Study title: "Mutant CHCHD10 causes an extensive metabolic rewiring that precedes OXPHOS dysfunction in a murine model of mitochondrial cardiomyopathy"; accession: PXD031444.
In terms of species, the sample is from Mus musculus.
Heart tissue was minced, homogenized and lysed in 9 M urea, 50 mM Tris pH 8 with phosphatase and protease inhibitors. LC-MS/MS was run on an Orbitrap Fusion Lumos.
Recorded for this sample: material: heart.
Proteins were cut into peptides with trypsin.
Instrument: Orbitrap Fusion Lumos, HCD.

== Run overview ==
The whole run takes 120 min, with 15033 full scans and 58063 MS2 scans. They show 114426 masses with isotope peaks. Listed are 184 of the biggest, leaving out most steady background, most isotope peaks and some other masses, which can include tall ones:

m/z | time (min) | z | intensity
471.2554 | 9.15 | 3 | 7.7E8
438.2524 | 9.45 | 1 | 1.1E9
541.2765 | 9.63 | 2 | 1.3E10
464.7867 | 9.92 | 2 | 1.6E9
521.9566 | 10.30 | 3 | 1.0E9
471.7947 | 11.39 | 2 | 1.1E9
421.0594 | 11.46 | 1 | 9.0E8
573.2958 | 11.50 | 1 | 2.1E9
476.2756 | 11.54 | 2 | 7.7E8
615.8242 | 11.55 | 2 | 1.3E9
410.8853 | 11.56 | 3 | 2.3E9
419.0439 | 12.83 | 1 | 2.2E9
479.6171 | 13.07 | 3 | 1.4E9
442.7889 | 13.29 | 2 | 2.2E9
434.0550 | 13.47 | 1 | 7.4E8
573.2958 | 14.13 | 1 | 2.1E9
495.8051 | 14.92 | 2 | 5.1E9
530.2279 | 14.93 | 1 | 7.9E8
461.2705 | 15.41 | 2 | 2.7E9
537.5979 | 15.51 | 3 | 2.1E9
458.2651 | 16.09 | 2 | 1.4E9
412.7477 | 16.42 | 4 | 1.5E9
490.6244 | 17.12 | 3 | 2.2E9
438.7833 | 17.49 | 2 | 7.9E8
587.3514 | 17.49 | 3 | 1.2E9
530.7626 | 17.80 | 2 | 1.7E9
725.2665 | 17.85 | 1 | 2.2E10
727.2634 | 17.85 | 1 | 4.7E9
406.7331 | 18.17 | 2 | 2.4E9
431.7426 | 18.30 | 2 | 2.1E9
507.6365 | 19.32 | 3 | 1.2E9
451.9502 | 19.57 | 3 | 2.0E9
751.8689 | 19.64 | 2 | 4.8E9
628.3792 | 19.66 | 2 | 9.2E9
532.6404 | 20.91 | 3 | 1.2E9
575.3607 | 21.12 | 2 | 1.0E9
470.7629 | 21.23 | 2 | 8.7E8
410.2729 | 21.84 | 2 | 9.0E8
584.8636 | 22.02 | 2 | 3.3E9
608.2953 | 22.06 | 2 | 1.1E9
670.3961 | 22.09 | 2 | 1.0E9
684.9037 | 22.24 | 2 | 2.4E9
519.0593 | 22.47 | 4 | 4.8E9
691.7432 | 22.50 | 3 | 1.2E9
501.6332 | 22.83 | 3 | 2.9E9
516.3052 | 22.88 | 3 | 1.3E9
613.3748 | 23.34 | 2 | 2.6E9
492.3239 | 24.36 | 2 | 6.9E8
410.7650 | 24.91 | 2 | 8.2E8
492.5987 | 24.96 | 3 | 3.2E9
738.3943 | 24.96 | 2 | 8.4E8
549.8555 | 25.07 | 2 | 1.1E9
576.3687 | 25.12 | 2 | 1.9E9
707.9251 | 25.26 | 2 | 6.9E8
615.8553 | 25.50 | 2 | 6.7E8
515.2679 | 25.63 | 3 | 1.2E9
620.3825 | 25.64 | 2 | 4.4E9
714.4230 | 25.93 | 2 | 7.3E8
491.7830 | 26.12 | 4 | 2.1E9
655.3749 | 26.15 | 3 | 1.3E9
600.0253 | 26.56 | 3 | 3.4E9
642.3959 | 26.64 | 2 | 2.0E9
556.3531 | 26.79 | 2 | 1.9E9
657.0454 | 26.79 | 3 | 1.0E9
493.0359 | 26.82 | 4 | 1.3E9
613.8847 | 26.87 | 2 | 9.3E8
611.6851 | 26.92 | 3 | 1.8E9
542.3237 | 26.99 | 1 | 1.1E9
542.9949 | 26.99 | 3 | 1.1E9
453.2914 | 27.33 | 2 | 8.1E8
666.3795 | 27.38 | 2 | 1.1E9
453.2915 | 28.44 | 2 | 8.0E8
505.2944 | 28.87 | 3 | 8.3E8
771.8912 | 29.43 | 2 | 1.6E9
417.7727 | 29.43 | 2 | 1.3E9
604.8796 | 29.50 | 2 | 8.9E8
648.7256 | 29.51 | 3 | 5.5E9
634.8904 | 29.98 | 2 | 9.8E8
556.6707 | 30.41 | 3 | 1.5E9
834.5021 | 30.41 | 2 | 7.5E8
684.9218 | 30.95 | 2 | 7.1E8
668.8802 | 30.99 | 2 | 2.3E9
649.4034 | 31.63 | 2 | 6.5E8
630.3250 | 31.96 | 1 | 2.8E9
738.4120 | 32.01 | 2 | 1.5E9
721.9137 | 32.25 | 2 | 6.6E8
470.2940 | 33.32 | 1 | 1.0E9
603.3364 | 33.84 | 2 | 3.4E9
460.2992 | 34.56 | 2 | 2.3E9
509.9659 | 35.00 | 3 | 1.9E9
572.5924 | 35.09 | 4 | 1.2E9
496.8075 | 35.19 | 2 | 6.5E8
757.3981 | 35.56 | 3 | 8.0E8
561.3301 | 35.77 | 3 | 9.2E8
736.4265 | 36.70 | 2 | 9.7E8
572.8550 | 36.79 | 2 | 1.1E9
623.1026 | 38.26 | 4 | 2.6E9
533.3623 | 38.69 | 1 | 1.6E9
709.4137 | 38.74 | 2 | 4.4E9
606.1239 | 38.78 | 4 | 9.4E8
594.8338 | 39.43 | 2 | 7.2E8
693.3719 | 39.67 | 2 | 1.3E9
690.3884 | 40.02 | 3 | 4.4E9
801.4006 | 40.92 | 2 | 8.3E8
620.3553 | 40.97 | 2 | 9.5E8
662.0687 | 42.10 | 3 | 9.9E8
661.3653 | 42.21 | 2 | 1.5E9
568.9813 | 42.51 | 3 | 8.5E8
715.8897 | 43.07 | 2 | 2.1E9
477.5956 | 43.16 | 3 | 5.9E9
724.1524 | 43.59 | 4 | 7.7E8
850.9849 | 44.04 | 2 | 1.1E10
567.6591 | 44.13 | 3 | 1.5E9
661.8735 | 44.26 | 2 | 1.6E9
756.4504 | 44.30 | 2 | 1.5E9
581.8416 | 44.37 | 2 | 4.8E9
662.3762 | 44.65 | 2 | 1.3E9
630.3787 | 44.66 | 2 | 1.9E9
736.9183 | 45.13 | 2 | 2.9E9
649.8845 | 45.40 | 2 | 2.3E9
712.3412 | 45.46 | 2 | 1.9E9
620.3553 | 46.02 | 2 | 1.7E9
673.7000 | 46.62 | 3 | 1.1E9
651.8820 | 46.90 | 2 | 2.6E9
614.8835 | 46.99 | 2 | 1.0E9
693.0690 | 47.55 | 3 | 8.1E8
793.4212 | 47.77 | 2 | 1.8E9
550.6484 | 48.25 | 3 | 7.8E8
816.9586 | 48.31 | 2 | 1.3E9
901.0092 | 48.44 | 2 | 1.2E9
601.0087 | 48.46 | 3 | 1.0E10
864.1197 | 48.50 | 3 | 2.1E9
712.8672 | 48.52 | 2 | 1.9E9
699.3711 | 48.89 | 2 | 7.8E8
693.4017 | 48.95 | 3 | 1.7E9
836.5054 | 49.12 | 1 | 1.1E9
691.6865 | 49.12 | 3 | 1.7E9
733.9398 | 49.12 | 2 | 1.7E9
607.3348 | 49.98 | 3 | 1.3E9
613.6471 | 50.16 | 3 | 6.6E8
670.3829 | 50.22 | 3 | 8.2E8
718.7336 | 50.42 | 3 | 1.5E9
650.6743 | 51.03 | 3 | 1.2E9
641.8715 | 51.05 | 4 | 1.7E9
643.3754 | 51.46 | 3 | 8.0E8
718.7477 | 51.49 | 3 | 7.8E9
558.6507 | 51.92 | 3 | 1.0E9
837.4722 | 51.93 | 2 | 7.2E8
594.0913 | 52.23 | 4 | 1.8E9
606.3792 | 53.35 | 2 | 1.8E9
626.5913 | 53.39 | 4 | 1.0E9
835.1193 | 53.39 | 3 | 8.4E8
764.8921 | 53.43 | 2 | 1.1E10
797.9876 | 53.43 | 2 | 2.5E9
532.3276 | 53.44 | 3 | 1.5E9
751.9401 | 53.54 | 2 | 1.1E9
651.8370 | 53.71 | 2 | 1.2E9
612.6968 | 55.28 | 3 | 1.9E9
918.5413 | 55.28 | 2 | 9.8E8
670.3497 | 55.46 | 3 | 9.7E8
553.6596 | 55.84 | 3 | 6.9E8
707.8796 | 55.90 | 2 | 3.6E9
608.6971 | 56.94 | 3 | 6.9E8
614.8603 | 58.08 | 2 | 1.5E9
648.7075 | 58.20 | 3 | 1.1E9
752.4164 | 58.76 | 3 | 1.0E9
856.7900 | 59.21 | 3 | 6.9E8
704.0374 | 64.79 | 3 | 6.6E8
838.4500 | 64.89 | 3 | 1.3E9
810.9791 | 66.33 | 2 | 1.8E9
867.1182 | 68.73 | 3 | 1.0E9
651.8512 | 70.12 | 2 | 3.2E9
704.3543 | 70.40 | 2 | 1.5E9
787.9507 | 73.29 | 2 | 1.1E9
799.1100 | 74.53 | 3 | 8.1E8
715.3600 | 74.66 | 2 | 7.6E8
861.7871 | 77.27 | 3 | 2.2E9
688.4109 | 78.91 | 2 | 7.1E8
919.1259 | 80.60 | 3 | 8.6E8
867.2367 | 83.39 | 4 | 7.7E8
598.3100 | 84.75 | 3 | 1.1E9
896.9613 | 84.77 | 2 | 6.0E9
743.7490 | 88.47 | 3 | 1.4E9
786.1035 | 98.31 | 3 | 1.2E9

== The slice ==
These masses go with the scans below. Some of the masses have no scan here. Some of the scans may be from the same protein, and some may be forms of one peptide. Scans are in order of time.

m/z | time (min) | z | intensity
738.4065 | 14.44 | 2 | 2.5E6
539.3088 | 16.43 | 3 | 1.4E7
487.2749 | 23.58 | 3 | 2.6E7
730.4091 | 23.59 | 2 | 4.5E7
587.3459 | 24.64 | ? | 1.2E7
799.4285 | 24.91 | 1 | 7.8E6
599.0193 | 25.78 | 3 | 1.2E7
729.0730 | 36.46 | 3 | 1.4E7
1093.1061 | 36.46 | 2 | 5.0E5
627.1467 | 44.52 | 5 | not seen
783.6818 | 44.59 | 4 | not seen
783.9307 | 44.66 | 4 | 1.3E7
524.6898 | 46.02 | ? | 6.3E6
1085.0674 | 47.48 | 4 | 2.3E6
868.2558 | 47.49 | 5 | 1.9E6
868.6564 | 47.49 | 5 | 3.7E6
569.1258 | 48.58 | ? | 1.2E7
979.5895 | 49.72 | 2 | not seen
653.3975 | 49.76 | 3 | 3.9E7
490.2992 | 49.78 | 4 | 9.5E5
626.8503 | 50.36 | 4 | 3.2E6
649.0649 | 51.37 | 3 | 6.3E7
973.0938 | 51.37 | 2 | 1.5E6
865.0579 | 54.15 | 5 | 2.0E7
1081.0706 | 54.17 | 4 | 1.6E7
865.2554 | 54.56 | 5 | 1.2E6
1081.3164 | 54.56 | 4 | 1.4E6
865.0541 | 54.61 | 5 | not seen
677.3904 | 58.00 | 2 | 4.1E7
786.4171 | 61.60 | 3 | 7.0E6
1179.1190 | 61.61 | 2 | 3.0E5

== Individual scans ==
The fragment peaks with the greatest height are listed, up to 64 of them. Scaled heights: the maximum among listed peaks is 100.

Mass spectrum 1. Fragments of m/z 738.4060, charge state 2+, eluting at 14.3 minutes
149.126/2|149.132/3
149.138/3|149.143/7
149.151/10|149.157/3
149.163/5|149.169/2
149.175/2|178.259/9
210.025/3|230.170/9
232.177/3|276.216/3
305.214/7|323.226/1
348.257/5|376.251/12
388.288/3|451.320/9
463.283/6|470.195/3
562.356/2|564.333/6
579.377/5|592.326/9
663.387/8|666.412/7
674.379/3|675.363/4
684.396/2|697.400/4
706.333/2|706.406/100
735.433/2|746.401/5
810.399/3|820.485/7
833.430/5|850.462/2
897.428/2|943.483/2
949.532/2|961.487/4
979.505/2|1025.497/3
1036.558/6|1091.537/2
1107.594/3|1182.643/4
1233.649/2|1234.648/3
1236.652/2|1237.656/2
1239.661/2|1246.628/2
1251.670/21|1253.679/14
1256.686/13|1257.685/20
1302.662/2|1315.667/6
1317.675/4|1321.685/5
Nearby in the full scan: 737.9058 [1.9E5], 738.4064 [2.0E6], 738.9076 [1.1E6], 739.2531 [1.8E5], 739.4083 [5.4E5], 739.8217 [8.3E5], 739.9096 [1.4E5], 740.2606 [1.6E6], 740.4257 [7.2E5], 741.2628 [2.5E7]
Rank 1: [+304.2071]-ASEM[+15.9949]ASQK[+304.2071]
P(correct): 0.99
Ion assignments:
tag ion: 305.214
a1: 348.257
b1: 376.251
y1: 451.320
b2: 463.283
y2-NH3: 562.356
a3: 564.333
y2: 579.377
b3: 592.326
y3: 666.412
b4-CH4SO: 675.363
prec-CH4SO²⁺: 706.406
b5-CH4SO: 746.401
b5: 810.399
y5-CH4SO: 820.485
b6-CH4SO: 833.430
b6: 897.428
y6-CH4SO: 949.532
b7-CH4SO: 961.487
b7: 1025.497
y7-CH4SO: 1036.558

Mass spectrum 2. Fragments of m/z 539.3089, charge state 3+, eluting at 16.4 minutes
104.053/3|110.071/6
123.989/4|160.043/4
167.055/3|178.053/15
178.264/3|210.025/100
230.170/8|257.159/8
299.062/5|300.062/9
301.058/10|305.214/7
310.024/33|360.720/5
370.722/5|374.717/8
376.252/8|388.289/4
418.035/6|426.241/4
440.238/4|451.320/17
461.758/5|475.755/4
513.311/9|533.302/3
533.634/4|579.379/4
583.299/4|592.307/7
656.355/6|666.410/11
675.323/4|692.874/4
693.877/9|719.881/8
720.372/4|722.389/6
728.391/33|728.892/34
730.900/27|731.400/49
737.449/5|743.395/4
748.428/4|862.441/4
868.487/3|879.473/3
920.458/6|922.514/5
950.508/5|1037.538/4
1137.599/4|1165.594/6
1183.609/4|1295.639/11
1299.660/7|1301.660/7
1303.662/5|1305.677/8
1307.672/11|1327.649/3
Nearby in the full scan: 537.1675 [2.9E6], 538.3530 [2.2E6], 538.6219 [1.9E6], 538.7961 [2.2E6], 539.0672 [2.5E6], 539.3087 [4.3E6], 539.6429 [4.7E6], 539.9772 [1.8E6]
Relative to scan 1, the neutral mass is about 140.11 Da heavier. Recurring here: that scan's y1, y2 and y3. Shifted by that mass: that scan's b5 to 950.508 (b6 here), b6 to 1037.538 (b7 here), b7 to 1165.594 (b8 here).
Rank 1: [+304.2071]-RASEMASQK[+304.2071]
P(correct): 0.99
Ion assignments:
imm M: 104.053
tag ion: 305.214
b4²⁺: 374.717
b5²⁺: 440.238
y1: 451.320
b6²⁺: 475.755
prec-H2O³⁺: 533.302
prec-NH3³⁺: 533.634
y2: 579.379
b8²⁺: 583.299
y3: 666.410
b4-NH3: 731.400
y4: 737.449
b4: 748.428
b5-NH3: 862.441
y5: 868.487
b5: 879.473
a6: 922.514
b6: 950.508
b7: 1037.538
y8-H2O: 1137.599
b8: 1165.594

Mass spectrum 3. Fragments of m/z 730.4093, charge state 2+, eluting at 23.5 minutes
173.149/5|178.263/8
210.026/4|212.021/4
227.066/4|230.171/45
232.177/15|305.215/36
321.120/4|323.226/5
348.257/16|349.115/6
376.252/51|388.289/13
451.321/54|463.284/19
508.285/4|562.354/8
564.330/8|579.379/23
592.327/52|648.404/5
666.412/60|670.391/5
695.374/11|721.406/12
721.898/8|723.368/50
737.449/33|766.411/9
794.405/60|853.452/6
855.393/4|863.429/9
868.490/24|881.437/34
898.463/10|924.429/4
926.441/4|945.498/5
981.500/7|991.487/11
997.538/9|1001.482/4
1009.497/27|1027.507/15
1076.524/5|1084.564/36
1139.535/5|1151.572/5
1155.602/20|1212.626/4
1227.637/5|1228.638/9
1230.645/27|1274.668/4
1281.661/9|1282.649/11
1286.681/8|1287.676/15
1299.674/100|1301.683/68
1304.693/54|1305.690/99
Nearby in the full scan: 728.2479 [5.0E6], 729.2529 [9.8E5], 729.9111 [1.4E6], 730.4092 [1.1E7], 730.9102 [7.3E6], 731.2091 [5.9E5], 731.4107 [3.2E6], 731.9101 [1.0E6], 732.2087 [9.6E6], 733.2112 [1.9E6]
Against scan 1, this peptide measures about 15.99 Da lighter. Recurring here: scan 1's b1, b2, b3, y1, y2 and y3. Moved by the same mass: that scan's b5 to 794.405, b6 to 881.437, b7 to 1009.497.
Rank 1: [+304.2071]-ASEMASQK[+304.2071]
P(correct): 0.99
Ion assignments:
tag ion: 305.215
a1: 348.257
b1: 376.252
y1: 451.321
b2: 463.284
y2-NH3: 562.354
a3: 564.330
y2: 579.379
b3: 592.327
y3-H2O: 648.404
y3: 666.412
a4: 695.374
prec-H2O²⁺: 721.406
prec-NH3²⁺: 721.898
b4: 723.368
y4: 737.449
a5: 766.411
b5: 794.405
b6-H2O: 863.429
y5: 868.490
b6: 881.437
a7: 981.500
b7-H2O: 991.487
y6: 997.538
b7: 1009.497
y7: 1084.564

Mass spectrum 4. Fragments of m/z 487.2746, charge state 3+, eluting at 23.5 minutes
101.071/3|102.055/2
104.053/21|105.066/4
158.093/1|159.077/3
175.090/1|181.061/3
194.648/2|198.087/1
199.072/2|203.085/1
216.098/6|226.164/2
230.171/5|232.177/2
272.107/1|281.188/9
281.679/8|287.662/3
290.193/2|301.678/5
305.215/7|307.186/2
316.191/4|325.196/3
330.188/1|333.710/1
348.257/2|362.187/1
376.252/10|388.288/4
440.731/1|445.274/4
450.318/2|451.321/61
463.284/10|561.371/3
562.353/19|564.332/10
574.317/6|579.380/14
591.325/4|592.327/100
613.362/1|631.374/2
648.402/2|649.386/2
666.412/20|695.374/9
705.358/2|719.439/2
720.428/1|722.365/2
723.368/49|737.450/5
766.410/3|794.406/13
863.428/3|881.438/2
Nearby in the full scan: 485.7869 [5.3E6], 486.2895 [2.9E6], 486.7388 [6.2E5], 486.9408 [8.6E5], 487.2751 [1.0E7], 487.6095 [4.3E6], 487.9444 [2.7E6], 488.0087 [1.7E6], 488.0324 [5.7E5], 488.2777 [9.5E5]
Same neutral mass as scan 3, at another charge and at about the same time. The peaks in common include that scan's b3, b4, b5, b6, y1, y2, y3 and y4.
Rank 1: [+304.2071]-ASEMASQK[+304.2071]
P(correct): 0.99
Ion assignments:
imm Q: 101.071
imm E: 102.055
imm M: 104.053
AS internal: 159.077
MA-CO internal: 175.090
SQ-H2O internal: 198.087
MA internal: 203.085
SQ internal: 216.098
y1²⁺: 226.164
y2-NH3²⁺: 281.679
y2²⁺: 290.193
tag ion: 305.215
y3-NH3²⁺: 325.196
y3²⁺: 333.710
a1: 348.257
b1: 376.252
b2-H2O: 445.274
y1: 451.321
b2: 463.284
y2-H2O: 561.371
y2-NH3: 562.353
a3: 564.332
b3-H2O: 574.317
y2: 579.380
b3: 592.327
y3-H2O: 648.402
y3-NH3: 649.386
y3: 666.412
a4: 695.374
b4-H2O: 705.358
y4-H2O: 719.439
y4-NH3: 720.428
b4: 723.368
y4: 737.450
a5: 766.410
b5: 794.406
b6-H2O: 863.428
b6: 881.438

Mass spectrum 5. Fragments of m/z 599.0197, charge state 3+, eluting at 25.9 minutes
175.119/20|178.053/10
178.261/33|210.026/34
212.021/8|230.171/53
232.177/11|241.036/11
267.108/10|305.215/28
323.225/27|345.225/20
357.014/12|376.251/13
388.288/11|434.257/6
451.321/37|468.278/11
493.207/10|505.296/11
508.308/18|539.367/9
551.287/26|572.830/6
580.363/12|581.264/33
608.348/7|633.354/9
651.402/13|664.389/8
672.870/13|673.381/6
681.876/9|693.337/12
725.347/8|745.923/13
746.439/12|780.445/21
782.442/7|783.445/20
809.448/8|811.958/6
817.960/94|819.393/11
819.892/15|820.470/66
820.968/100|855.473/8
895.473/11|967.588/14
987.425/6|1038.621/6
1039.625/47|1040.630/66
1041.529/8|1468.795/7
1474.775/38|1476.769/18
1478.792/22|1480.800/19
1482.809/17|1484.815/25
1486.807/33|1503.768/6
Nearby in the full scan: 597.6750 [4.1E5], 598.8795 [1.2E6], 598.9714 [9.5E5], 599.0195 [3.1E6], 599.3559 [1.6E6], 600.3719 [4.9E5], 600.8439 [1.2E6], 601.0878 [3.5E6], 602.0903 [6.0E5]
Rank 1: [+304.2071]-YK[+304.2071]DEAEK[+304.2071]
P(correct): 0.90
Ion assignments:
tag ion: 305.215
y1: 451.321
b1: 468.278
b3²⁺: 508.308
b4²⁺: 572.830
y2: 580.363
b5²⁺: 608.348
y3: 651.402
y6²⁺: 664.389
b6²⁺: 672.870
y4: 780.445
y5: 895.473

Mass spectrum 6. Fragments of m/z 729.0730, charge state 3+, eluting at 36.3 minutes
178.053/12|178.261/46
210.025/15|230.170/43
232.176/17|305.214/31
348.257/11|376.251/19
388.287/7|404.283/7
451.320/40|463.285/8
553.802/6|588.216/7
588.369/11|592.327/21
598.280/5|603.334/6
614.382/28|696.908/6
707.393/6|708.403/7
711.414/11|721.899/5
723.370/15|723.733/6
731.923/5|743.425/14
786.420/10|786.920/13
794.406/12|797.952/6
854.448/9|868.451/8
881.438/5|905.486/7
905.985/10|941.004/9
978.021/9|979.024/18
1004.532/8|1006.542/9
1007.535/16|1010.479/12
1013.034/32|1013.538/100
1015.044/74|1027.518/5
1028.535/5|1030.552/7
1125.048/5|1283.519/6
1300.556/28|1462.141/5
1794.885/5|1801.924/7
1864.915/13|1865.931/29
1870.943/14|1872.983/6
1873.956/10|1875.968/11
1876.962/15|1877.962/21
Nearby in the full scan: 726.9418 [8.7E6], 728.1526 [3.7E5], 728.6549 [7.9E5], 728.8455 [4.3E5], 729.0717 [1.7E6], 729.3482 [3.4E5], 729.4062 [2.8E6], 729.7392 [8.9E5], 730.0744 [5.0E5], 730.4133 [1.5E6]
Rank 1: [+304.2071]-ASEMASEK[+304.2071]EYK[+304.2071]
P(correct): 0.99
Ion assignments:
tag ion: 305.214
a1: 348.257
b1: 376.251
y1: 451.320
b2: 463.285
y4²⁺: 588.369
b3: 592.327
y2: 614.382
b8²⁺: 721.899
b4: 723.370
y7²⁺: 731.923
y3: 743.425
b9²⁺: 786.420
b9²⁺ isotope: 786.920
b5: 794.406
b6: 881.438
y10²⁺: 905.486
y10²⁺ isotope: 905.985
b7: 1010.479

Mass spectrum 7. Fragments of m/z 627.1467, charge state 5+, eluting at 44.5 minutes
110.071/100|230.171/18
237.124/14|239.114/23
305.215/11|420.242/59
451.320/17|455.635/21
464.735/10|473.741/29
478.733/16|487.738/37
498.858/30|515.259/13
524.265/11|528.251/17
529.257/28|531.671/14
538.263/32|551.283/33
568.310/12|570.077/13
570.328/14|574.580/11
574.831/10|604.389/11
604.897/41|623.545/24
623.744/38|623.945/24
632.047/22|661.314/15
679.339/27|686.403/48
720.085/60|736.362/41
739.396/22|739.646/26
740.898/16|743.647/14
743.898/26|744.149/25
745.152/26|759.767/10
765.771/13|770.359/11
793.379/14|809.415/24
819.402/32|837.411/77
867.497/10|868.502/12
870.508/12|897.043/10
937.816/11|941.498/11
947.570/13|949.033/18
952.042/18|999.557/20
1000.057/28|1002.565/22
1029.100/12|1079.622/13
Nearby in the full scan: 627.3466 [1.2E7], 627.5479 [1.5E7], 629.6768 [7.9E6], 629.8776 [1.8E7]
Rank 1: [+304.2071]-DMQGTHTYTAELDRPDIK[+304.2071]K[+304.2071]
P(correct): 0.99
Ion assignments:
imm H: 110.071
TH internal: 239.114
tag ion: 305.215
b1: 420.242
y1: 451.320
y6³⁺: 455.635
b6-H2O²⁺: 478.733
b6²⁺: 487.738
y3²⁺: 498.858
b7-H2O²⁺: 529.257
y8³⁺: 531.671
b7²⁺: 538.263
b2: 551.283
y5²⁺: 604.897
prec-H2O⁵⁺: 623.545
prec-NH3⁵⁺: 623.744
prec-NH3⁵⁺ isotope: 623.945
y11³⁺: 632.047
b9-H2O²⁺: 661.314
b3: 679.339
y12³⁺: 686.403
y13³⁺: 720.085
b4: 736.362
y14³⁺: 765.771
b11²⁺: 770.359
a5: 809.415
b5-H2O: 819.402
b5: 837.411
y10²⁺: 897.043
y11²⁺: 947.570
y12²⁺: 1029.100
y13²⁺: 1079.622

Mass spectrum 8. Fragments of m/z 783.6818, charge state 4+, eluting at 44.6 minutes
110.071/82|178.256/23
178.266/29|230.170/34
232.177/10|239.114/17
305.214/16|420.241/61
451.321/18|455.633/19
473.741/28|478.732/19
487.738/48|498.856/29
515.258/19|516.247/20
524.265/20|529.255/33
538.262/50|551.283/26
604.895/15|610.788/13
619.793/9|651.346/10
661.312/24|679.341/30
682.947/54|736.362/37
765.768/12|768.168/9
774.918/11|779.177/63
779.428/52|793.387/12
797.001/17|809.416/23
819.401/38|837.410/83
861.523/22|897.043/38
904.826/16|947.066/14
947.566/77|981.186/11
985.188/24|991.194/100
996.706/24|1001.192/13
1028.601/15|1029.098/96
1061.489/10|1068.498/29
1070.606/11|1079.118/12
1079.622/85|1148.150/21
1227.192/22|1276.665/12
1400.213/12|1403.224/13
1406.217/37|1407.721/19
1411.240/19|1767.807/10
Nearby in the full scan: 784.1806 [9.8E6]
The same neutral mass as scan 7, at another charge and at about the same time. The peaks in common include scan 7's y3²⁺, y5²⁺, y6³⁺, y10²⁺, y11²⁺, y12²⁺, y13²⁺ and y14³⁺.
Rank 1: [+304.2071]-DMQGTHTYTAELDRPDIK[+304.2071]K[+304.2071]
P(correct): 0.99
Ion assignments:
imm H: 110.071
TH internal: 239.114
tag ion: 305.214
b1: 420.241
y1: 451.321
y6³⁺: 455.633
b6-H2O²⁺: 478.732
b6²⁺: 487.738
y3²⁺: 498.856
b7-H2O²⁺: 529.255
b7²⁺: 538.262
b2: 551.283
y5²⁺: 604.895
b8-H2O²⁺: 610.788
b8²⁺: 619.793
a3: 651.346
b9-H2O²⁺: 661.312
b3: 679.341
y6²⁺: 682.947
b4: 736.362
y14³⁺: 765.768
prec-H2O⁴⁺: 779.177
prec-NH3⁴⁺: 779.428
y8²⁺: 797.001
a5: 809.416
b5-H2O: 819.401
b5: 837.410
y9²⁺: 861.523
y10²⁺: 897.043
y18³⁺: 904.826
y11²⁺: 947.566
y3: 996.706
y12²⁺: 1029.098
b16²⁺: 1068.498
y13-H2O²⁺: 1070.606
y13²⁺: 1079.622
y14²⁺: 1148.150
y16²⁺: 1227.192
b13: 1767.807

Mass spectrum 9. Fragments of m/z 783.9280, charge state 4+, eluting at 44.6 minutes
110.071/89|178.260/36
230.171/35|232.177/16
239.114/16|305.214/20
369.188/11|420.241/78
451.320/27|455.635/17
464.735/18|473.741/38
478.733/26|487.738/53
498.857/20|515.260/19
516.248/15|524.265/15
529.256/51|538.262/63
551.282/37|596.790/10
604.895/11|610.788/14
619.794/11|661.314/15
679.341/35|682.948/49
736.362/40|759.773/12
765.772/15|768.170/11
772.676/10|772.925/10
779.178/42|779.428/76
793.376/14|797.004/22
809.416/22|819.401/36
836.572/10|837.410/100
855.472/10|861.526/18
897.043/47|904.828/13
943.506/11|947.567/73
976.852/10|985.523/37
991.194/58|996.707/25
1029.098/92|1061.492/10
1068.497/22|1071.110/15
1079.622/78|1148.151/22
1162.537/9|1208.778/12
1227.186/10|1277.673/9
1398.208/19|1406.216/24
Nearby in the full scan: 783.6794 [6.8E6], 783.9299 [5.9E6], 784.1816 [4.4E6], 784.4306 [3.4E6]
Rank 1: [+304.2071]-DMQGTHTYTAELDRPDIK[+304.2071]K[+304.2071] selected as M+1
P(correct): 0.99
Ion assignments:
imm H: 110.071
TH internal: 239.114
tag ion: 305.214
DRP internal: 369.188
b1: 420.241
y1: 451.320
y6³⁺: 455.635
b6-H2O²⁺: 478.733
b6²⁺: 487.738
y3²⁺: 498.857
b7-H2O²⁺: 529.256
b7²⁺: 538.262
b2: 551.282
y5²⁺: 604.895
b8-H2O²⁺: 610.788
b8²⁺: 619.794
b9-H2O²⁺: 661.314
b3: 679.341
y6²⁺: 682.948
b4: 736.362
y14³⁺: 765.772
prec-H2O⁴⁺: 779.178
prec-NH3⁴⁺: 779.428
y8²⁺: 797.004
a5: 809.416
b5-H2O: 819.401
b5: 837.410
y9²⁺: 861.526
y10²⁺: 897.043
y18³⁺: 904.828
y11²⁺: 947.567
y3: 996.707
y12²⁺: 1029.098
b16²⁺: 1068.497
y13-NH3²⁺: 1071.110
y13²⁺: 1079.622
y14²⁺: 1148.151
y5: 1208.778
y16²⁺: 1227.186

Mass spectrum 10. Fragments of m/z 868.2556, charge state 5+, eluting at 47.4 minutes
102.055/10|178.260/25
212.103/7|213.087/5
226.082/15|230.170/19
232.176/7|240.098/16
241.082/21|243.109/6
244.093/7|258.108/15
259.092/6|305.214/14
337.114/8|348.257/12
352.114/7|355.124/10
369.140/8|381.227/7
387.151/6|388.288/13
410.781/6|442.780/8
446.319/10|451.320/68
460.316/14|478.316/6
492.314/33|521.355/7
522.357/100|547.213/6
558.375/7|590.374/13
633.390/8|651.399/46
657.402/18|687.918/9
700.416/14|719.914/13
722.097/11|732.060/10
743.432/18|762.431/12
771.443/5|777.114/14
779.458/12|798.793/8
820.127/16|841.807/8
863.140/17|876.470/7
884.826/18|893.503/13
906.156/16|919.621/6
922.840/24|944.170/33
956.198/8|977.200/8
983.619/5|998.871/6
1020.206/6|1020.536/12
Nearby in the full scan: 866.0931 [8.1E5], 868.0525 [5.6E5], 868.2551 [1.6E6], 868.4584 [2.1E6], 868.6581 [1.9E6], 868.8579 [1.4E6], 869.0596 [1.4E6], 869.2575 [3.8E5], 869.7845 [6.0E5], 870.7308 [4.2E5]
Rank 1: [+304.2071]-M[+15.9949]K[+304.2071]VPVSGDVK[+304.2071]EETEEENVEQEENQEAK[+304.2071]
P(correct): 0.99
Ion assignments:
imm E: 102.055
EN-H2O internal: 226.082
EQ-H2O internal: 240.098
EE-H2O internal: 241.082
NQ internal: 243.109
EN internal: 244.093
EQ internal: 258.108
EE internal: 259.092
tag ion: 305.214
EQE-H2O internal: 369.140
y4-H2O²⁺: 381.227
EQE internal: 387.151
b2²⁺: 442.780
y1: 451.320
b3²⁺: 492.314
y2: 522.357
b5²⁺: 590.374
y3-H2O: 633.390
y3: 651.399
b10³⁺: 657.402
b11³⁺: 700.416
b8²⁺: 719.914
b12³⁺: 743.432
y4-NH3: 762.431
b13³⁺: 777.114
y4: 779.458
b14³⁺: 820.127
b15³⁺: 863.140
y5-NH3: 876.470
y5: 893.503
b16³⁺: 906.156
b3-CH4SO: 919.621
b17³⁺: 944.170
b18³⁺: 977.200
b3: 983.619
b19³⁺: 1020.206
b19³⁺ isotope: 1020.536

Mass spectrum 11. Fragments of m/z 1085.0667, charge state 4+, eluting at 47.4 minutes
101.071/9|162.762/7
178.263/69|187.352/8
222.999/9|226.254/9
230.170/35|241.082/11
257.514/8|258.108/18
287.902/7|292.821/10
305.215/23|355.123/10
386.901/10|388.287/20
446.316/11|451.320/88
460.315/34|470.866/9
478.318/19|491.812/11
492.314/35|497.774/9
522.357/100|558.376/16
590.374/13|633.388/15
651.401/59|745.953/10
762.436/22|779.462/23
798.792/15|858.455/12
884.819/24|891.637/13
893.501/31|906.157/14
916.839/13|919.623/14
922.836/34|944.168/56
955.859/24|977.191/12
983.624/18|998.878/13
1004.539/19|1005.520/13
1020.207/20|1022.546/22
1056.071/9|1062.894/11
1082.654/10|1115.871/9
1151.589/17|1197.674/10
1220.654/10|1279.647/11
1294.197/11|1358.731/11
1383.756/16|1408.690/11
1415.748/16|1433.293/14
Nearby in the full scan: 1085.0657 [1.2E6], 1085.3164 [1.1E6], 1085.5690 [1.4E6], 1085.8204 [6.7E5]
Same neutral mass as scan 10, at another charge and at about the same time. Shared peaks include that scan's b17³⁺, b18³⁺, b19³⁺, y1, y2, y3, y4 and y5.
Rank 1: [+304.2071]-M[+15.9949]K[+304.2071]VPVSGDVK[+304.2071]EETEEENVEQEENQEAK[+304.2071]
P(correct): 0.99
Ion assignments:
imm Q: 101.071
EQ internal: 258.108
tag ion: 305.215
y1: 451.320
b3²⁺: 492.314
y2: 522.357
b5²⁺: 590.374
y3-H2O: 633.388
y3: 651.401
y4-NH3: 762.436
y4: 779.462
y5: 893.501
b16³⁺: 906.157
b3-CH4SO: 919.623
b17³⁺: 944.168
b18³⁺: 977.191
b3: 983.624
y6-H2O: 1004.539
y6-NH3: 1005.520
b19³⁺: 1020.207
y6: 1022.546
b20³⁺: 1062.894
y7: 1151.589
y8: 1279.647
b15²⁺: 1294.197
b16²⁺: 1358.731
y9: 1408.690
b17²⁺: 1415.748

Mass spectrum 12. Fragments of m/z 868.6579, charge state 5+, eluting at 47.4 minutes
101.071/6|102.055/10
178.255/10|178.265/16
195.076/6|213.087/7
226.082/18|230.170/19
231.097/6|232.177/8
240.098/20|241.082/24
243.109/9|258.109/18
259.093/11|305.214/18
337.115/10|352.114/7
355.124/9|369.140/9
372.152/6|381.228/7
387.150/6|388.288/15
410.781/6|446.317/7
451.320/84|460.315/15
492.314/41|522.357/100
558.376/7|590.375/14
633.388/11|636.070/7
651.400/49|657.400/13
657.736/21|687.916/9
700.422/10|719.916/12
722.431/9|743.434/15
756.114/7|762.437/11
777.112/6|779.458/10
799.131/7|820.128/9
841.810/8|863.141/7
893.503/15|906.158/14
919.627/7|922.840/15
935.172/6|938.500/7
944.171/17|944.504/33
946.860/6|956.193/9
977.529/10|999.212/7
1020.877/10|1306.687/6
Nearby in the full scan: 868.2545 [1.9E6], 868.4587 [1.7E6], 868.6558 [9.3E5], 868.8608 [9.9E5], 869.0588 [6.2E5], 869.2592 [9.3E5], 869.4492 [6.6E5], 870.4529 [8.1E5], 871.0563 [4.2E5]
Rank 1: [+304.2071]-M[+15.9949]K[+304.2071]VPVSGDVK[+304.2071]EETEEENVEQEENQEAK[+304.2071] selected as M+2
P(correct): 0.95
Ion assignments:
imm Q: 101.071
imm E: 102.055
ET-H2O internal: 213.087
ET internal: 231.097
EQ-H2O internal: 240.098
EE-H2O internal: 241.082
NQ internal: 243.109
EQ internal: 258.109
EE internal: 259.093
tag ion: 305.214
EQE-H2O internal: 369.140
ENQ internal: 372.152
y4-H2O²⁺: 381.228
EQE internal: 387.150
y1: 451.320
b3²⁺: 492.314
y2: 522.357
b5²⁺: 590.375
y3-H2O: 633.388
y3: 651.400
b10³⁺: 657.400
b10³⁺ isotope: 657.736
b11³⁺: 700.422
b8²⁺: 719.916
b12³⁺: 743.434
y4-NH3: 762.437
b13³⁺: 777.112
y4: 779.458
b14³⁺: 820.128
b15³⁺: 863.141
y5: 893.503
b16³⁺: 906.158
b3-CH4SO: 919.627
b17³⁺: 944.171
b17³⁺ isotope: 944.504

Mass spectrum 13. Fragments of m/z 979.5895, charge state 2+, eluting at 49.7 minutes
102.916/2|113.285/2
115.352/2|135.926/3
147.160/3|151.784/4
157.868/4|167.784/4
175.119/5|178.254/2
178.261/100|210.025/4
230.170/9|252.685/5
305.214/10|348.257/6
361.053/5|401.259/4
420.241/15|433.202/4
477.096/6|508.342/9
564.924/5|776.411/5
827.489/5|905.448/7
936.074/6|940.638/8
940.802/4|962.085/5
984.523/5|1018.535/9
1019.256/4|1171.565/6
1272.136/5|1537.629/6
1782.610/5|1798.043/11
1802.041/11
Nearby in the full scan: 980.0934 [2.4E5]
Rank 1: [+304.2071]-DLENEIK[+304.2071]GK[+304.2071]
P(correct): 0.99
Ion assignments:
tag ion: 305.214
b1: 420.241
y2: 508.342
b4: 776.411
b5: 905.448
y3: 940.638
b6: 1018.535

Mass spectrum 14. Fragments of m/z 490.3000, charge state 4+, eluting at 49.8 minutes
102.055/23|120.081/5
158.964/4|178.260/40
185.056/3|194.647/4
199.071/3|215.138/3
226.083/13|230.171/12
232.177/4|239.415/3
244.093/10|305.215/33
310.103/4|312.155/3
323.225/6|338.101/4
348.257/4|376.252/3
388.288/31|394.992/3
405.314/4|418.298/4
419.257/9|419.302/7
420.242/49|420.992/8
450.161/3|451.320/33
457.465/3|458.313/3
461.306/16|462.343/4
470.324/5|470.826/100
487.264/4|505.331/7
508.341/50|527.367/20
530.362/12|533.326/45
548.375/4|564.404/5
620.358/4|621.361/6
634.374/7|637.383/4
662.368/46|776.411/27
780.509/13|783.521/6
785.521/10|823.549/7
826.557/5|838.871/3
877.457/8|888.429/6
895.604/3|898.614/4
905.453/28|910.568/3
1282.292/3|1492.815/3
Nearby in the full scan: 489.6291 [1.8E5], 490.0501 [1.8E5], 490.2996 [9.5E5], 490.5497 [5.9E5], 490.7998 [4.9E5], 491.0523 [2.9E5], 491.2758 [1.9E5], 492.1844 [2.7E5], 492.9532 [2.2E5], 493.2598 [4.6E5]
Same neutral mass as scan 13, in a different charge state and at about the same time. Recurring here: scan 13's b1, b4, b5 and y2.
Rank 1: [+304.2071]-DLENEIK[+304.2071]GK[+304.2071]
P(correct): 0.99
Ion assignments:
imm E: 102.055
EN-H2O internal: 226.083
EN internal: 244.093
tag ion: 305.215
b1: 420.242
y1: 451.320
y3²⁺: 470.826
a2: 505.331
y2: 508.341
y4²⁺: 527.367
b2: 533.326
a3: 634.374
b3: 662.368
b4: 776.411
a5: 877.457
b5-NH3: 888.429
b5: 905.453

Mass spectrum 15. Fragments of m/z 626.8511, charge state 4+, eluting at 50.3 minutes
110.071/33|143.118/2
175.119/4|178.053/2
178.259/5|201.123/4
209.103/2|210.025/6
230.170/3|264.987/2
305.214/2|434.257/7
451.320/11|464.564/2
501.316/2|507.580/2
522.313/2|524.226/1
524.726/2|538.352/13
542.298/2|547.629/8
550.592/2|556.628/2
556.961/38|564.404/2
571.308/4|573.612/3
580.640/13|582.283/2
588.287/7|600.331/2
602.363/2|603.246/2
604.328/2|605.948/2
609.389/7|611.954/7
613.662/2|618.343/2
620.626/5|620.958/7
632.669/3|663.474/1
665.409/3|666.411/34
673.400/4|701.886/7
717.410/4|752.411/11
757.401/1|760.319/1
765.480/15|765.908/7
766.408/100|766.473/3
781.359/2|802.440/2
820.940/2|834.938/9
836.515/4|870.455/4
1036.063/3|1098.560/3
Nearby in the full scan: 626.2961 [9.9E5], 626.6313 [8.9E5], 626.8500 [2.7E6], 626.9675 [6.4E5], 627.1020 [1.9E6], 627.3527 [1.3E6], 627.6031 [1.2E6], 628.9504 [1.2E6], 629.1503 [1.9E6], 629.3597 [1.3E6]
Rank 1: [+304.2071]-EPSVIGRPDFEHAVGASK[+304.2071]
P(correct): 0.99
Ion assignments:
imm H: 110.071
HA internal: 209.103
tag ion: 305.214
b1: 434.257
y1: 451.320
b7²⁺: 522.313
y2: 538.352
b12³⁺: 556.961
b13³⁺: 580.640
b3-H2O: 600.331
y3: 609.389
b14³⁺: 613.662
b3: 618.343
b15³⁺: 632.669
y4: 666.411
b10²⁺: 701.886
b4: 717.410
b11-H2O²⁺: 757.401
y5: 765.480
b11²⁺: 766.408
b12²⁺: 834.938
y6: 836.515
b13²⁺: 870.455
y17²⁺: 1036.063

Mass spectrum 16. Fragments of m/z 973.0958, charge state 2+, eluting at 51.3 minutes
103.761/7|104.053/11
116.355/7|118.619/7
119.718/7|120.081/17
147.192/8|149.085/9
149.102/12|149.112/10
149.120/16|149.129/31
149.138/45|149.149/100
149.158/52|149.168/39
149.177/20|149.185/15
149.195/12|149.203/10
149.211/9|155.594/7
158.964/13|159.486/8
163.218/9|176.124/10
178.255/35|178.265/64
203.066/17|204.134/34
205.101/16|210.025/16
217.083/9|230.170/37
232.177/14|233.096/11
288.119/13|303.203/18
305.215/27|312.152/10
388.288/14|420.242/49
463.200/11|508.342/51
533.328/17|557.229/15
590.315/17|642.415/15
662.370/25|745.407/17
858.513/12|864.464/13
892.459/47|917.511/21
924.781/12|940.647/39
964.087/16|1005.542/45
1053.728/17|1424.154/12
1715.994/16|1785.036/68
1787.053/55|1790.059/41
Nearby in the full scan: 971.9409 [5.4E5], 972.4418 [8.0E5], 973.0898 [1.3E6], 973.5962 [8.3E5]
Rank 1: [+304.2071]-DLETEIK[+304.2071]GK[+304.2071]
P(correct): 0.99
Ion assignments:
tag ion: 305.215
b1: 420.242
y2: 508.342
b2: 533.328
y6²⁺: 642.415
b3: 662.370
b4-H2O: 745.407
a5: 864.464
b5: 892.459
y3: 940.647
prec-H2O²⁺: 964.087
b6: 1005.542
y4: 1053.728

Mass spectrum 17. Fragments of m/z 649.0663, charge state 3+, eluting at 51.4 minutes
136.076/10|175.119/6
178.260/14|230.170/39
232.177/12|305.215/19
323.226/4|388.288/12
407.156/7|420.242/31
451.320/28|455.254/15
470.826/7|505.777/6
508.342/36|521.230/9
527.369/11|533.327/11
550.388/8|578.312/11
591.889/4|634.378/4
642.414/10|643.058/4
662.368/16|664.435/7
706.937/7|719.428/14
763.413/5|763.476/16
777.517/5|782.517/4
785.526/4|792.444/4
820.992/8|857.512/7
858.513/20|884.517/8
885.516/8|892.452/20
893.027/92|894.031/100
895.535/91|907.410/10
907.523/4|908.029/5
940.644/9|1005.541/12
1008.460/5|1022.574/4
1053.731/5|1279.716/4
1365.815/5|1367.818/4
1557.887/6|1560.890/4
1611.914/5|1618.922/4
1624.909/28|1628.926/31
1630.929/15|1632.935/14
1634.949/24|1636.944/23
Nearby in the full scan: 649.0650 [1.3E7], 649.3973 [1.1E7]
The same neutral mass as scan 16, at another charge and at about the same time. Recurring here: that scan's b2, b3, b5, b6, y2, y3, y4 and y6²⁺.
Rank 1: [+304.2071]-DLETEIK[+304.2071]GK[+304.2071]
P(correct): 0.99
Ion assignments:
tag ion: 305.215
b1: 420.242
y1: 451.320
y3²⁺: 470.826
y2: 508.342
y4²⁺: 527.369
b2: 533.327
y5²⁺: 591.889
a3: 634.378
y6²⁺: 642.414
prec-H2O³⁺: 643.058
b3: 662.368
y7²⁺: 706.937
b7²⁺: 719.428
b4: 763.413
y8²⁺: 763.476
b5: 892.452
y3: 940.644
b6: 1005.541
y4: 1053.731

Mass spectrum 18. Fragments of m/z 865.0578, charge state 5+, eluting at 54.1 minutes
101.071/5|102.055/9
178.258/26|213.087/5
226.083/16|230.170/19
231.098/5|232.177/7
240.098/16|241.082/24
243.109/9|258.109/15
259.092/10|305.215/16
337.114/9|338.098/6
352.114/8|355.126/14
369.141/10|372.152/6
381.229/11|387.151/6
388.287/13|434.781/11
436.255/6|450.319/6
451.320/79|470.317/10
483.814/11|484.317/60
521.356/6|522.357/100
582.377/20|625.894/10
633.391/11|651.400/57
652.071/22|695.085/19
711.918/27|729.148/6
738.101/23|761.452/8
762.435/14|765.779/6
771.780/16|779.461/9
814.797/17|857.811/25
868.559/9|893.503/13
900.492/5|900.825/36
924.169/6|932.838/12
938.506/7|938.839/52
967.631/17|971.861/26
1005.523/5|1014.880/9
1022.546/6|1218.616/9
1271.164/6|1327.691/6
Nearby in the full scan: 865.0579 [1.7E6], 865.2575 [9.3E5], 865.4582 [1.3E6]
Against scan 11, this peptide measures about 15.99 Da lighter. Shared peaks include scan 11's y1, y2, y3, y4, y5 and y6. Shifted by that mass, divided by the ion's charge: scan 11's b3 to 967.631, b3²⁺ to 484.317, b5²⁺ to 582.377, b16³⁺ to 900.825, b17³⁺ to 938.839.
Rank 1: [+304.2071]-MK[+304.2071]VPVSGDVK[+304.2071]EETEEENVEQEENQEAK[+304.2071]
P(correct): 0.99
Ion assignments:
imm Q: 101.071
imm E: 102.055
ET-H2O internal: 213.087
ET internal: 231.098
EQ-H2O internal: 240.098
EE-H2O internal: 241.082
NQ internal: 243.109
EQ internal: 258.109
EE internal: 259.092
tag ion: 305.215
EQE-H2O internal: 369.141
ENQ internal: 372.152
y4-H2O²⁺: 381.229
EQE internal: 387.151
b2²⁺: 434.781
b1: 436.255
y1: 451.320
b3²⁺: 484.317
y2: 522.357
b5²⁺: 582.377
b6²⁺: 625.894
y3-H2O: 633.391
y3: 651.400
b10³⁺: 652.071
b11³⁺: 695.085
b8²⁺: 711.918
b12³⁺: 738.101
b9²⁺: 761.452
y4-NH3: 762.435
b13³⁺: 771.780
y4: 779.461
b14³⁺: 814.797
b15³⁺: 857.811
b2: 868.559
y5: 893.503
b16³⁺: 900.825
b17³⁺: 938.839
b3: 967.631
b18³⁺: 971.861
y6-NH3: 1005.523
b19³⁺: 1014.880
y6: 1022.546

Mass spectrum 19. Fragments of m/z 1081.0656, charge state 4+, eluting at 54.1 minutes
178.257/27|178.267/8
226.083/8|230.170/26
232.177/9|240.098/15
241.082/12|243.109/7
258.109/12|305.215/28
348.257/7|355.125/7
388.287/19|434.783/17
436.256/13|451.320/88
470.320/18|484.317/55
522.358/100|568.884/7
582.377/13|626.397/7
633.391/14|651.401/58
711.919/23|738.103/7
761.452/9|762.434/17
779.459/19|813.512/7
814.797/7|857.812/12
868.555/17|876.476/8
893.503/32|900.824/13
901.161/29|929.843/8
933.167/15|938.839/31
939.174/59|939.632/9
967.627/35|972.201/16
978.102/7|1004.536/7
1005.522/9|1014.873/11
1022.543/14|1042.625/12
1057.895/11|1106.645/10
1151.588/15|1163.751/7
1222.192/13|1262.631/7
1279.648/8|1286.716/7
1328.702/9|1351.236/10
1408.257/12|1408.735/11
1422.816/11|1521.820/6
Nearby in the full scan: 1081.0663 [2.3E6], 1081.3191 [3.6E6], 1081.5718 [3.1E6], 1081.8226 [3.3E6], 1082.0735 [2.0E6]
Same neutral mass as scan 18, at another charge and at about the same time. The peaks in common include that scan's b17³⁺, b19³⁺, y1, y2, y3, y4, y5 and y6.
Rank 1: [+304.2071]-MK[+304.2071]VPVSGDVK[+304.2071]EETEEENVEQEENQEAK[+304.2071]
P(correct): 0.99
Ion assignments:
EQ-H2O internal: 240.098
NQ internal: 243.109
EQ internal: 258.109
tag ion: 305.215
b2²⁺: 434.783
b1: 436.256
y1: 451.320
b3²⁺: 484.317
y2: 522.358
b5²⁺: 582.377
y3-H2O: 633.391
y3: 651.401
b8²⁺: 711.919
b12³⁺: 738.103
b9²⁺: 761.452
y4-NH3: 762.434
y4: 779.459
b14³⁺: 814.797
b15³⁺: 857.812
b2: 868.555
y5-NH3: 876.476
y5: 893.503
b16³⁺: 900.824
b16³⁺ isotope: 901.161
b17³⁺: 938.839
b17³⁺ isotope: 939.174
a3: 939.632
b3: 967.627
y6-H2O: 1004.536
y6-NH3: 1005.522
b19³⁺: 1014.873
y6: 1022.543
b12²⁺: 1106.645
y7: 1151.588
b5: 1163.751
y8-NH3: 1262.631
y8: 1279.648
b19²⁺: 1521.820

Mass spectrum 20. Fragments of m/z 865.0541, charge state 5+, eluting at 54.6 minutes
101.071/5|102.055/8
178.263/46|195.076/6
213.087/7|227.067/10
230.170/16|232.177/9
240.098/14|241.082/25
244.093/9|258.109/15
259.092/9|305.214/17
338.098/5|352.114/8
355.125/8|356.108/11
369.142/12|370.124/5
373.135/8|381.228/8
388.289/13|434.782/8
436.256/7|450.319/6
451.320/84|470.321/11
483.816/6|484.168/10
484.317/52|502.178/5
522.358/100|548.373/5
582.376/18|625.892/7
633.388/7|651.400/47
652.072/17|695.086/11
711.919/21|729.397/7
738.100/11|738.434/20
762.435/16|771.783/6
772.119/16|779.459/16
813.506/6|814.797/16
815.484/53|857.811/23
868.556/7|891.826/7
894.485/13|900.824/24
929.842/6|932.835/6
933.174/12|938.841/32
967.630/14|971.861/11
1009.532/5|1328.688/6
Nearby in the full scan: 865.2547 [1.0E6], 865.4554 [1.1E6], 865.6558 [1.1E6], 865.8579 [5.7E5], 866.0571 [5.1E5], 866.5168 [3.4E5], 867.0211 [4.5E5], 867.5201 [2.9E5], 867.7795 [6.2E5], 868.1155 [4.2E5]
The same neutral mass as scan 19, in a different charge state. Shared peaks include scan 19's b14³⁺, b15³⁺, b16³⁺, b17³⁺, y1, y2, y3 and y4.
Rank 1: [+304.2071]-MK[+304.2071]VPVSGDVK[+304.2071]EETEEENVEQEENQEAK[+304.2071]
P(correct): 0.99
Ion assignments:
imm Q: 101.071
imm E: 102.055
EQ-H2O internal: 240.098
EE-H2O internal: 241.082
EN internal: 244.093
EQ internal: 258.109
EE internal: 259.092
tag ion: 305.214
EEN-H2O internal: 355.125
EEN internal: 373.135
y4-H2O²⁺: 381.228
b2²⁺: 434.782
b1: 436.256
y1: 451.320
b3²⁺: 484.317
EEEN internal: 502.178
y2: 522.358
b5²⁺: 582.376
b6²⁺: 625.892
y3-H2O: 633.388
y3: 651.400
b10³⁺: 652.072
b11³⁺: 695.086
b8²⁺: 711.919
b12³⁺: 738.100
b12³⁺ isotope: 738.434
y4-NH3: 762.435
b13³⁺: 771.783
b13³⁺ isotope: 772.119
y4: 779.459
b14³⁺: 814.797
b15³⁺: 857.811
b2: 868.556
b16³⁺: 900.824
b17³⁺: 938.841
b3: 967.630
b18³⁺: 971.861

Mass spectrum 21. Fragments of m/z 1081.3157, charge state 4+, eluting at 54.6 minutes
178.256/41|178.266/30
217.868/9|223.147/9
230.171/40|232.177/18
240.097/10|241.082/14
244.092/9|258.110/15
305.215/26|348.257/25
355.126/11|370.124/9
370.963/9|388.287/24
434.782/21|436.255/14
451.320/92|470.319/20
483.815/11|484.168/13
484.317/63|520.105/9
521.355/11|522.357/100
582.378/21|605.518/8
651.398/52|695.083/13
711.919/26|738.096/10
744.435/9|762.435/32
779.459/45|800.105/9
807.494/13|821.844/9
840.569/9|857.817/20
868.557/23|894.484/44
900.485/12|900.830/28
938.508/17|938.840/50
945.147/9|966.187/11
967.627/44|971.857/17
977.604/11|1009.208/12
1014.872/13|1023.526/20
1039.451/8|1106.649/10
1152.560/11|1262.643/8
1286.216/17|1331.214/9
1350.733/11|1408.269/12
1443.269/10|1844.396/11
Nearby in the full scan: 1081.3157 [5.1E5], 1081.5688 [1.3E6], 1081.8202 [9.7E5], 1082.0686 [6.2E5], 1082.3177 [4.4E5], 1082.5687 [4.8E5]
Relative to scan 18, the neutral mass is about 0.98 Da heavier. The peaks in common include that scan's b16³⁺, b17³⁺, b18³⁺, b19³⁺, y1, y2, y3 and y4. Moved by the same mass: that scan's y5 to 894.484, y6 to 1023.526.
Rank 1: [+304.2071]-MK[+304.2071]VPVSGDVK[+304.2071]EETEEENVEQEEN[+0.9840]QEAK[+304.2071]
P(correct): 0.98
Ion assignments:
EQ-H2O internal: 240.097
EN internal: 244.092
EQ internal: 258.110
tag ion: 305.215
b2²⁺: 434.782
b1: 436.255
y1: 451.320
b3²⁺: 484.317
y2: 522.357
b5²⁺: 582.378
y3: 651.398
b11³⁺: 695.083
b8²⁺: 711.919
b12³⁺: 738.096
y4-NH3: 762.435
y4: 779.459
a2: 840.569
b15³⁺: 857.817
b2: 868.557
y5: 894.484
b16³⁺: 900.830
b17³⁺: 938.840
b3: 967.627
b18³⁺: 971.857
b10²⁺: 977.604
b19³⁺: 1014.872
y6: 1023.526
b12²⁺: 1106.649
y7: 1152.560
b15²⁺: 1286.216
b16²⁺: 1350.733

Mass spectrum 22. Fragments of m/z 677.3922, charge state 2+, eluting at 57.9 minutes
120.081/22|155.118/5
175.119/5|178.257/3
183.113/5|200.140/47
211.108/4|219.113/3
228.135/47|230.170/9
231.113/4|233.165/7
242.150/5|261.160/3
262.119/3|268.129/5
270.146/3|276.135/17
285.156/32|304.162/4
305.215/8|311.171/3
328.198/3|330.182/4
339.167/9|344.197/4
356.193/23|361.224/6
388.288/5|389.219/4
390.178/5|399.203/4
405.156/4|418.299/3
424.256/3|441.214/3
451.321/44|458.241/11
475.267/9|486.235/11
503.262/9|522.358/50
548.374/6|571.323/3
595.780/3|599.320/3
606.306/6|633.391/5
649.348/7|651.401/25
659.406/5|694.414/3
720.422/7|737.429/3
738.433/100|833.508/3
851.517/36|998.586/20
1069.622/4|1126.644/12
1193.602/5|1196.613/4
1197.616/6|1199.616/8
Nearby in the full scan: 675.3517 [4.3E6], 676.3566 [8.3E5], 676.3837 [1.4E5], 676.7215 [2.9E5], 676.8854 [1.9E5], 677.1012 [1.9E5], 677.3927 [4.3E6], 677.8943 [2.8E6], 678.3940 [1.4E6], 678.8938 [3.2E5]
Rank 1: NIGAFISEAK[+304.2071]
P(correct): 0.99
Ion assignments:
imm F: 120.081
a2: 200.140
b2-NH3: 211.108
AF internal: 219.113
b2: 228.135
FI-CO internal: 233.165
IGA internal: 242.150
FI internal: 261.160
b3-NH3: 268.129
GAF internal: 276.135
b3: 285.156
tag ion: 305.215
a4: 328.198
b4-NH3: 339.167
b4: 356.193
IGAF internal: 389.219
y1: 451.321
a5: 475.267
b5-NH3: 486.235
b5: 503.262
y2: 522.358
b6-NH3: 599.320
y3-H2O: 633.391
y3: 651.401
y4-H2O: 720.422
y4: 738.433
y5-H2O: 833.508
y5: 851.517
y6: 998.586
y7: 1069.622
y8: 1126.644

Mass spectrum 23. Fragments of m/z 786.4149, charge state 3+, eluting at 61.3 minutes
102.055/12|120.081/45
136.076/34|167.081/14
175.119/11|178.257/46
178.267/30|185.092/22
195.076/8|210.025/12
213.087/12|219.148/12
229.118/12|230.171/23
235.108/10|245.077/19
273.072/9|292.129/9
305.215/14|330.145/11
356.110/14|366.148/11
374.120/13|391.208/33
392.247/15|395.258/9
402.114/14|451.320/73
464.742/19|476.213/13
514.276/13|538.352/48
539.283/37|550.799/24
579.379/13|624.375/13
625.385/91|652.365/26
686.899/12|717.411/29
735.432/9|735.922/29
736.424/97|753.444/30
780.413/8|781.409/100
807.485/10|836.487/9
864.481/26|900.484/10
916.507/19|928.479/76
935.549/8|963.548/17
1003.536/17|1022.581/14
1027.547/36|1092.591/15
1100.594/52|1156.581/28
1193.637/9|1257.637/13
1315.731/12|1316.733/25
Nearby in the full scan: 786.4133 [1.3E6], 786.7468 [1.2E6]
Rank 1: [+304.2071]-SM[+15.9949]LEFVETPSYQSSK[+304.2071]
P(correct): 0.99
Ion assignments:
imm E: 102.055
imm F: 120.081
imm Y: 136.076
PS-H2O internal: 167.081
PS internal: 185.092
VE internal: 229.118
YQ internal: 292.129
tag ion: 305.215
b1: 392.247
y1: 451.320
PSYQ internal: 476.213
y2: 538.352
b2: 539.283
y7²⁺: 550.799
a3: 624.375
y3: 625.385
b3: 652.365
b4-CH4SO: 717.411
y4-H2O: 735.432
y4-NH3: 736.424
y4: 753.444
prec-H2O³⁺: 780.413
b4: 781.409
b5-CH4SO: 864.481
a5: 900.484
y5: 916.507
b5: 928.479
b6-CH4SO: 963.548
y6: 1003.536
b6: 1027.547
b7-CH4SO: 1092.591
y7: 1100.594
b7: 1156.581
b8-CH4SO: 1193.637
b8: 1257.637

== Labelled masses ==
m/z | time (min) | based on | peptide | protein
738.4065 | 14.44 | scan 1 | [+304.2071]-ASEM[+15.9949]ASQK[+304.2071] | Nebl
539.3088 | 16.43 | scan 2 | [+304.2071]-RASEMASQK[+304.2071] | Nebl
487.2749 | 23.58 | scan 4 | [+304.2071]-ASEMASQK[+304.2071] | Nebl
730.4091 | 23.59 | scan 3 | [+304.2071]-ASEMASQK[+304.2071] | Nebl
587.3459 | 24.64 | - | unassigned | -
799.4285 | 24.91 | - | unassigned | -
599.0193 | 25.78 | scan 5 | [+304.2071]-YK[+304.2071]DEAEK[+304.2071] | Nebl
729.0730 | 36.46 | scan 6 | [+304.2071]-ASEMASEK[+304.2071]EYK[+304.2071] | Nebl
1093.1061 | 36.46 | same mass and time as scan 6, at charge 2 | [+304.2071]-ASEMASEK[+304.2071]EYK[+304.2071] | Nebl
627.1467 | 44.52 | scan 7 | [+304.2071]-DMQGTHTYTAELDRPDIK[+304.2071]K[+304.2071] | Nebl
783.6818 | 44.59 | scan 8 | [+304.2071]-DMQGTHTYTAELDRPDIK[+304.2071]K[+304.2071] | Nebl
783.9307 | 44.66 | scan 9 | [+304.2071]-DMQGTHTYTAELDRPDIK[+304.2071]K[+304.2071] selected as M+1 | Nebl
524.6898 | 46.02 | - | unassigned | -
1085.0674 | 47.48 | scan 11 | [+304.2071]-M[+15.9949]K[+304.2071]VPVSGDVK[+304.2071]EETEEENVEQEENQEAK[+304.2071] | Nebl
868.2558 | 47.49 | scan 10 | [+304.2071]-M[+15.9949]K[+304.2071]VPVSGDVK[+304.2071]EETEEENVEQEENQEAK[+304.2071] | Nebl
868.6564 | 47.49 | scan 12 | [+304.2071]-M[+15.9949]K[+304.2071]VPVSGDVK[+304.2071]EETEEENVEQEENQEAK[+304.2071] selected as M+2 | Nebl
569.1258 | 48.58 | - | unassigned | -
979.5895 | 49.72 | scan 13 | [+304.2071]-DLENEIK[+304.2071]GK[+304.2071] | Nebl
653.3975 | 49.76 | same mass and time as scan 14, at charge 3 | [+304.2071]-DLENEIK[+304.2071]GK[+304.2071] | Nebl
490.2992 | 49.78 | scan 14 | [+304.2071]-DLENEIK[+304.2071]GK[+304.2071] | Nebl
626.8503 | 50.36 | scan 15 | [+304.2071]-EPSVIGRPDFEHAVGASK[+304.2071] | Nebl
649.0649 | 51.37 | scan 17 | [+304.2071]-DLETEIK[+304.2071]GK[+304.2071] | Nebl
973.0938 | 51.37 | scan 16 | [+304.2071]-DLETEIK[+304.2071]GK[+304.2071] | Nebl
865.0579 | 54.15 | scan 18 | [+304.2071]-MK[+304.2071]VPVSGDVK[+304.2071]EETEEENVEQEENQEAK[+304.2071] | Nebl
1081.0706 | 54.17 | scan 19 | [+304.2071]-MK[+304.2071]VPVSGDVK[+304.2071]EETEEENVEQEENQEAK[+304.2071] | Nebl
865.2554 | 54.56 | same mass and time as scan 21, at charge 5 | [+304.2071]-MK[+304.2071]VPVSGDVK[+304.2071]EETEEENVEQEEN[+0.9840]QEAK[+304.2071] | Nebl
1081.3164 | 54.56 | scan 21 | [+304.2071]-MK[+304.2071]VPVSGDVK[+304.2071]EETEEENVEQEEN[+0.9840]QEAK[+304.2071] | Nebl
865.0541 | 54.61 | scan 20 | [+304.2071]-MK[+304.2071]VPVSGDVK[+304.2071]EETEEENVEQEENQEAK[+304.2071] | Nebl
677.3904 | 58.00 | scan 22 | NIGAFISEAK[+304.2071] | Nebl
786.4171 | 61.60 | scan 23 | [+304.2071]-SM[+15.9949]LEFVETPSYQSSK[+304.2071] | Nebl
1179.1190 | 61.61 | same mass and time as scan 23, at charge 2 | [+304.2071]-SM[+15.9949]LEFVETPSYQSSK[+304.2071] | Nebl

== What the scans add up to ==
- Scans 1, 2, 3, 4, 5, 6, 7, 8, 9, 10, 11, 12, 13, 14, 15, 16, 17, 18, 19, 20, 21, 22 and 23: 11 peptides of Nebulette (Nebl, B7ZCI2). These scans cover residues 1-27, 79-88, 166-184, 207-224, 350-364, 415-423, 440-450, 489-497, 513-521 and 560-566 of its 1014 residues.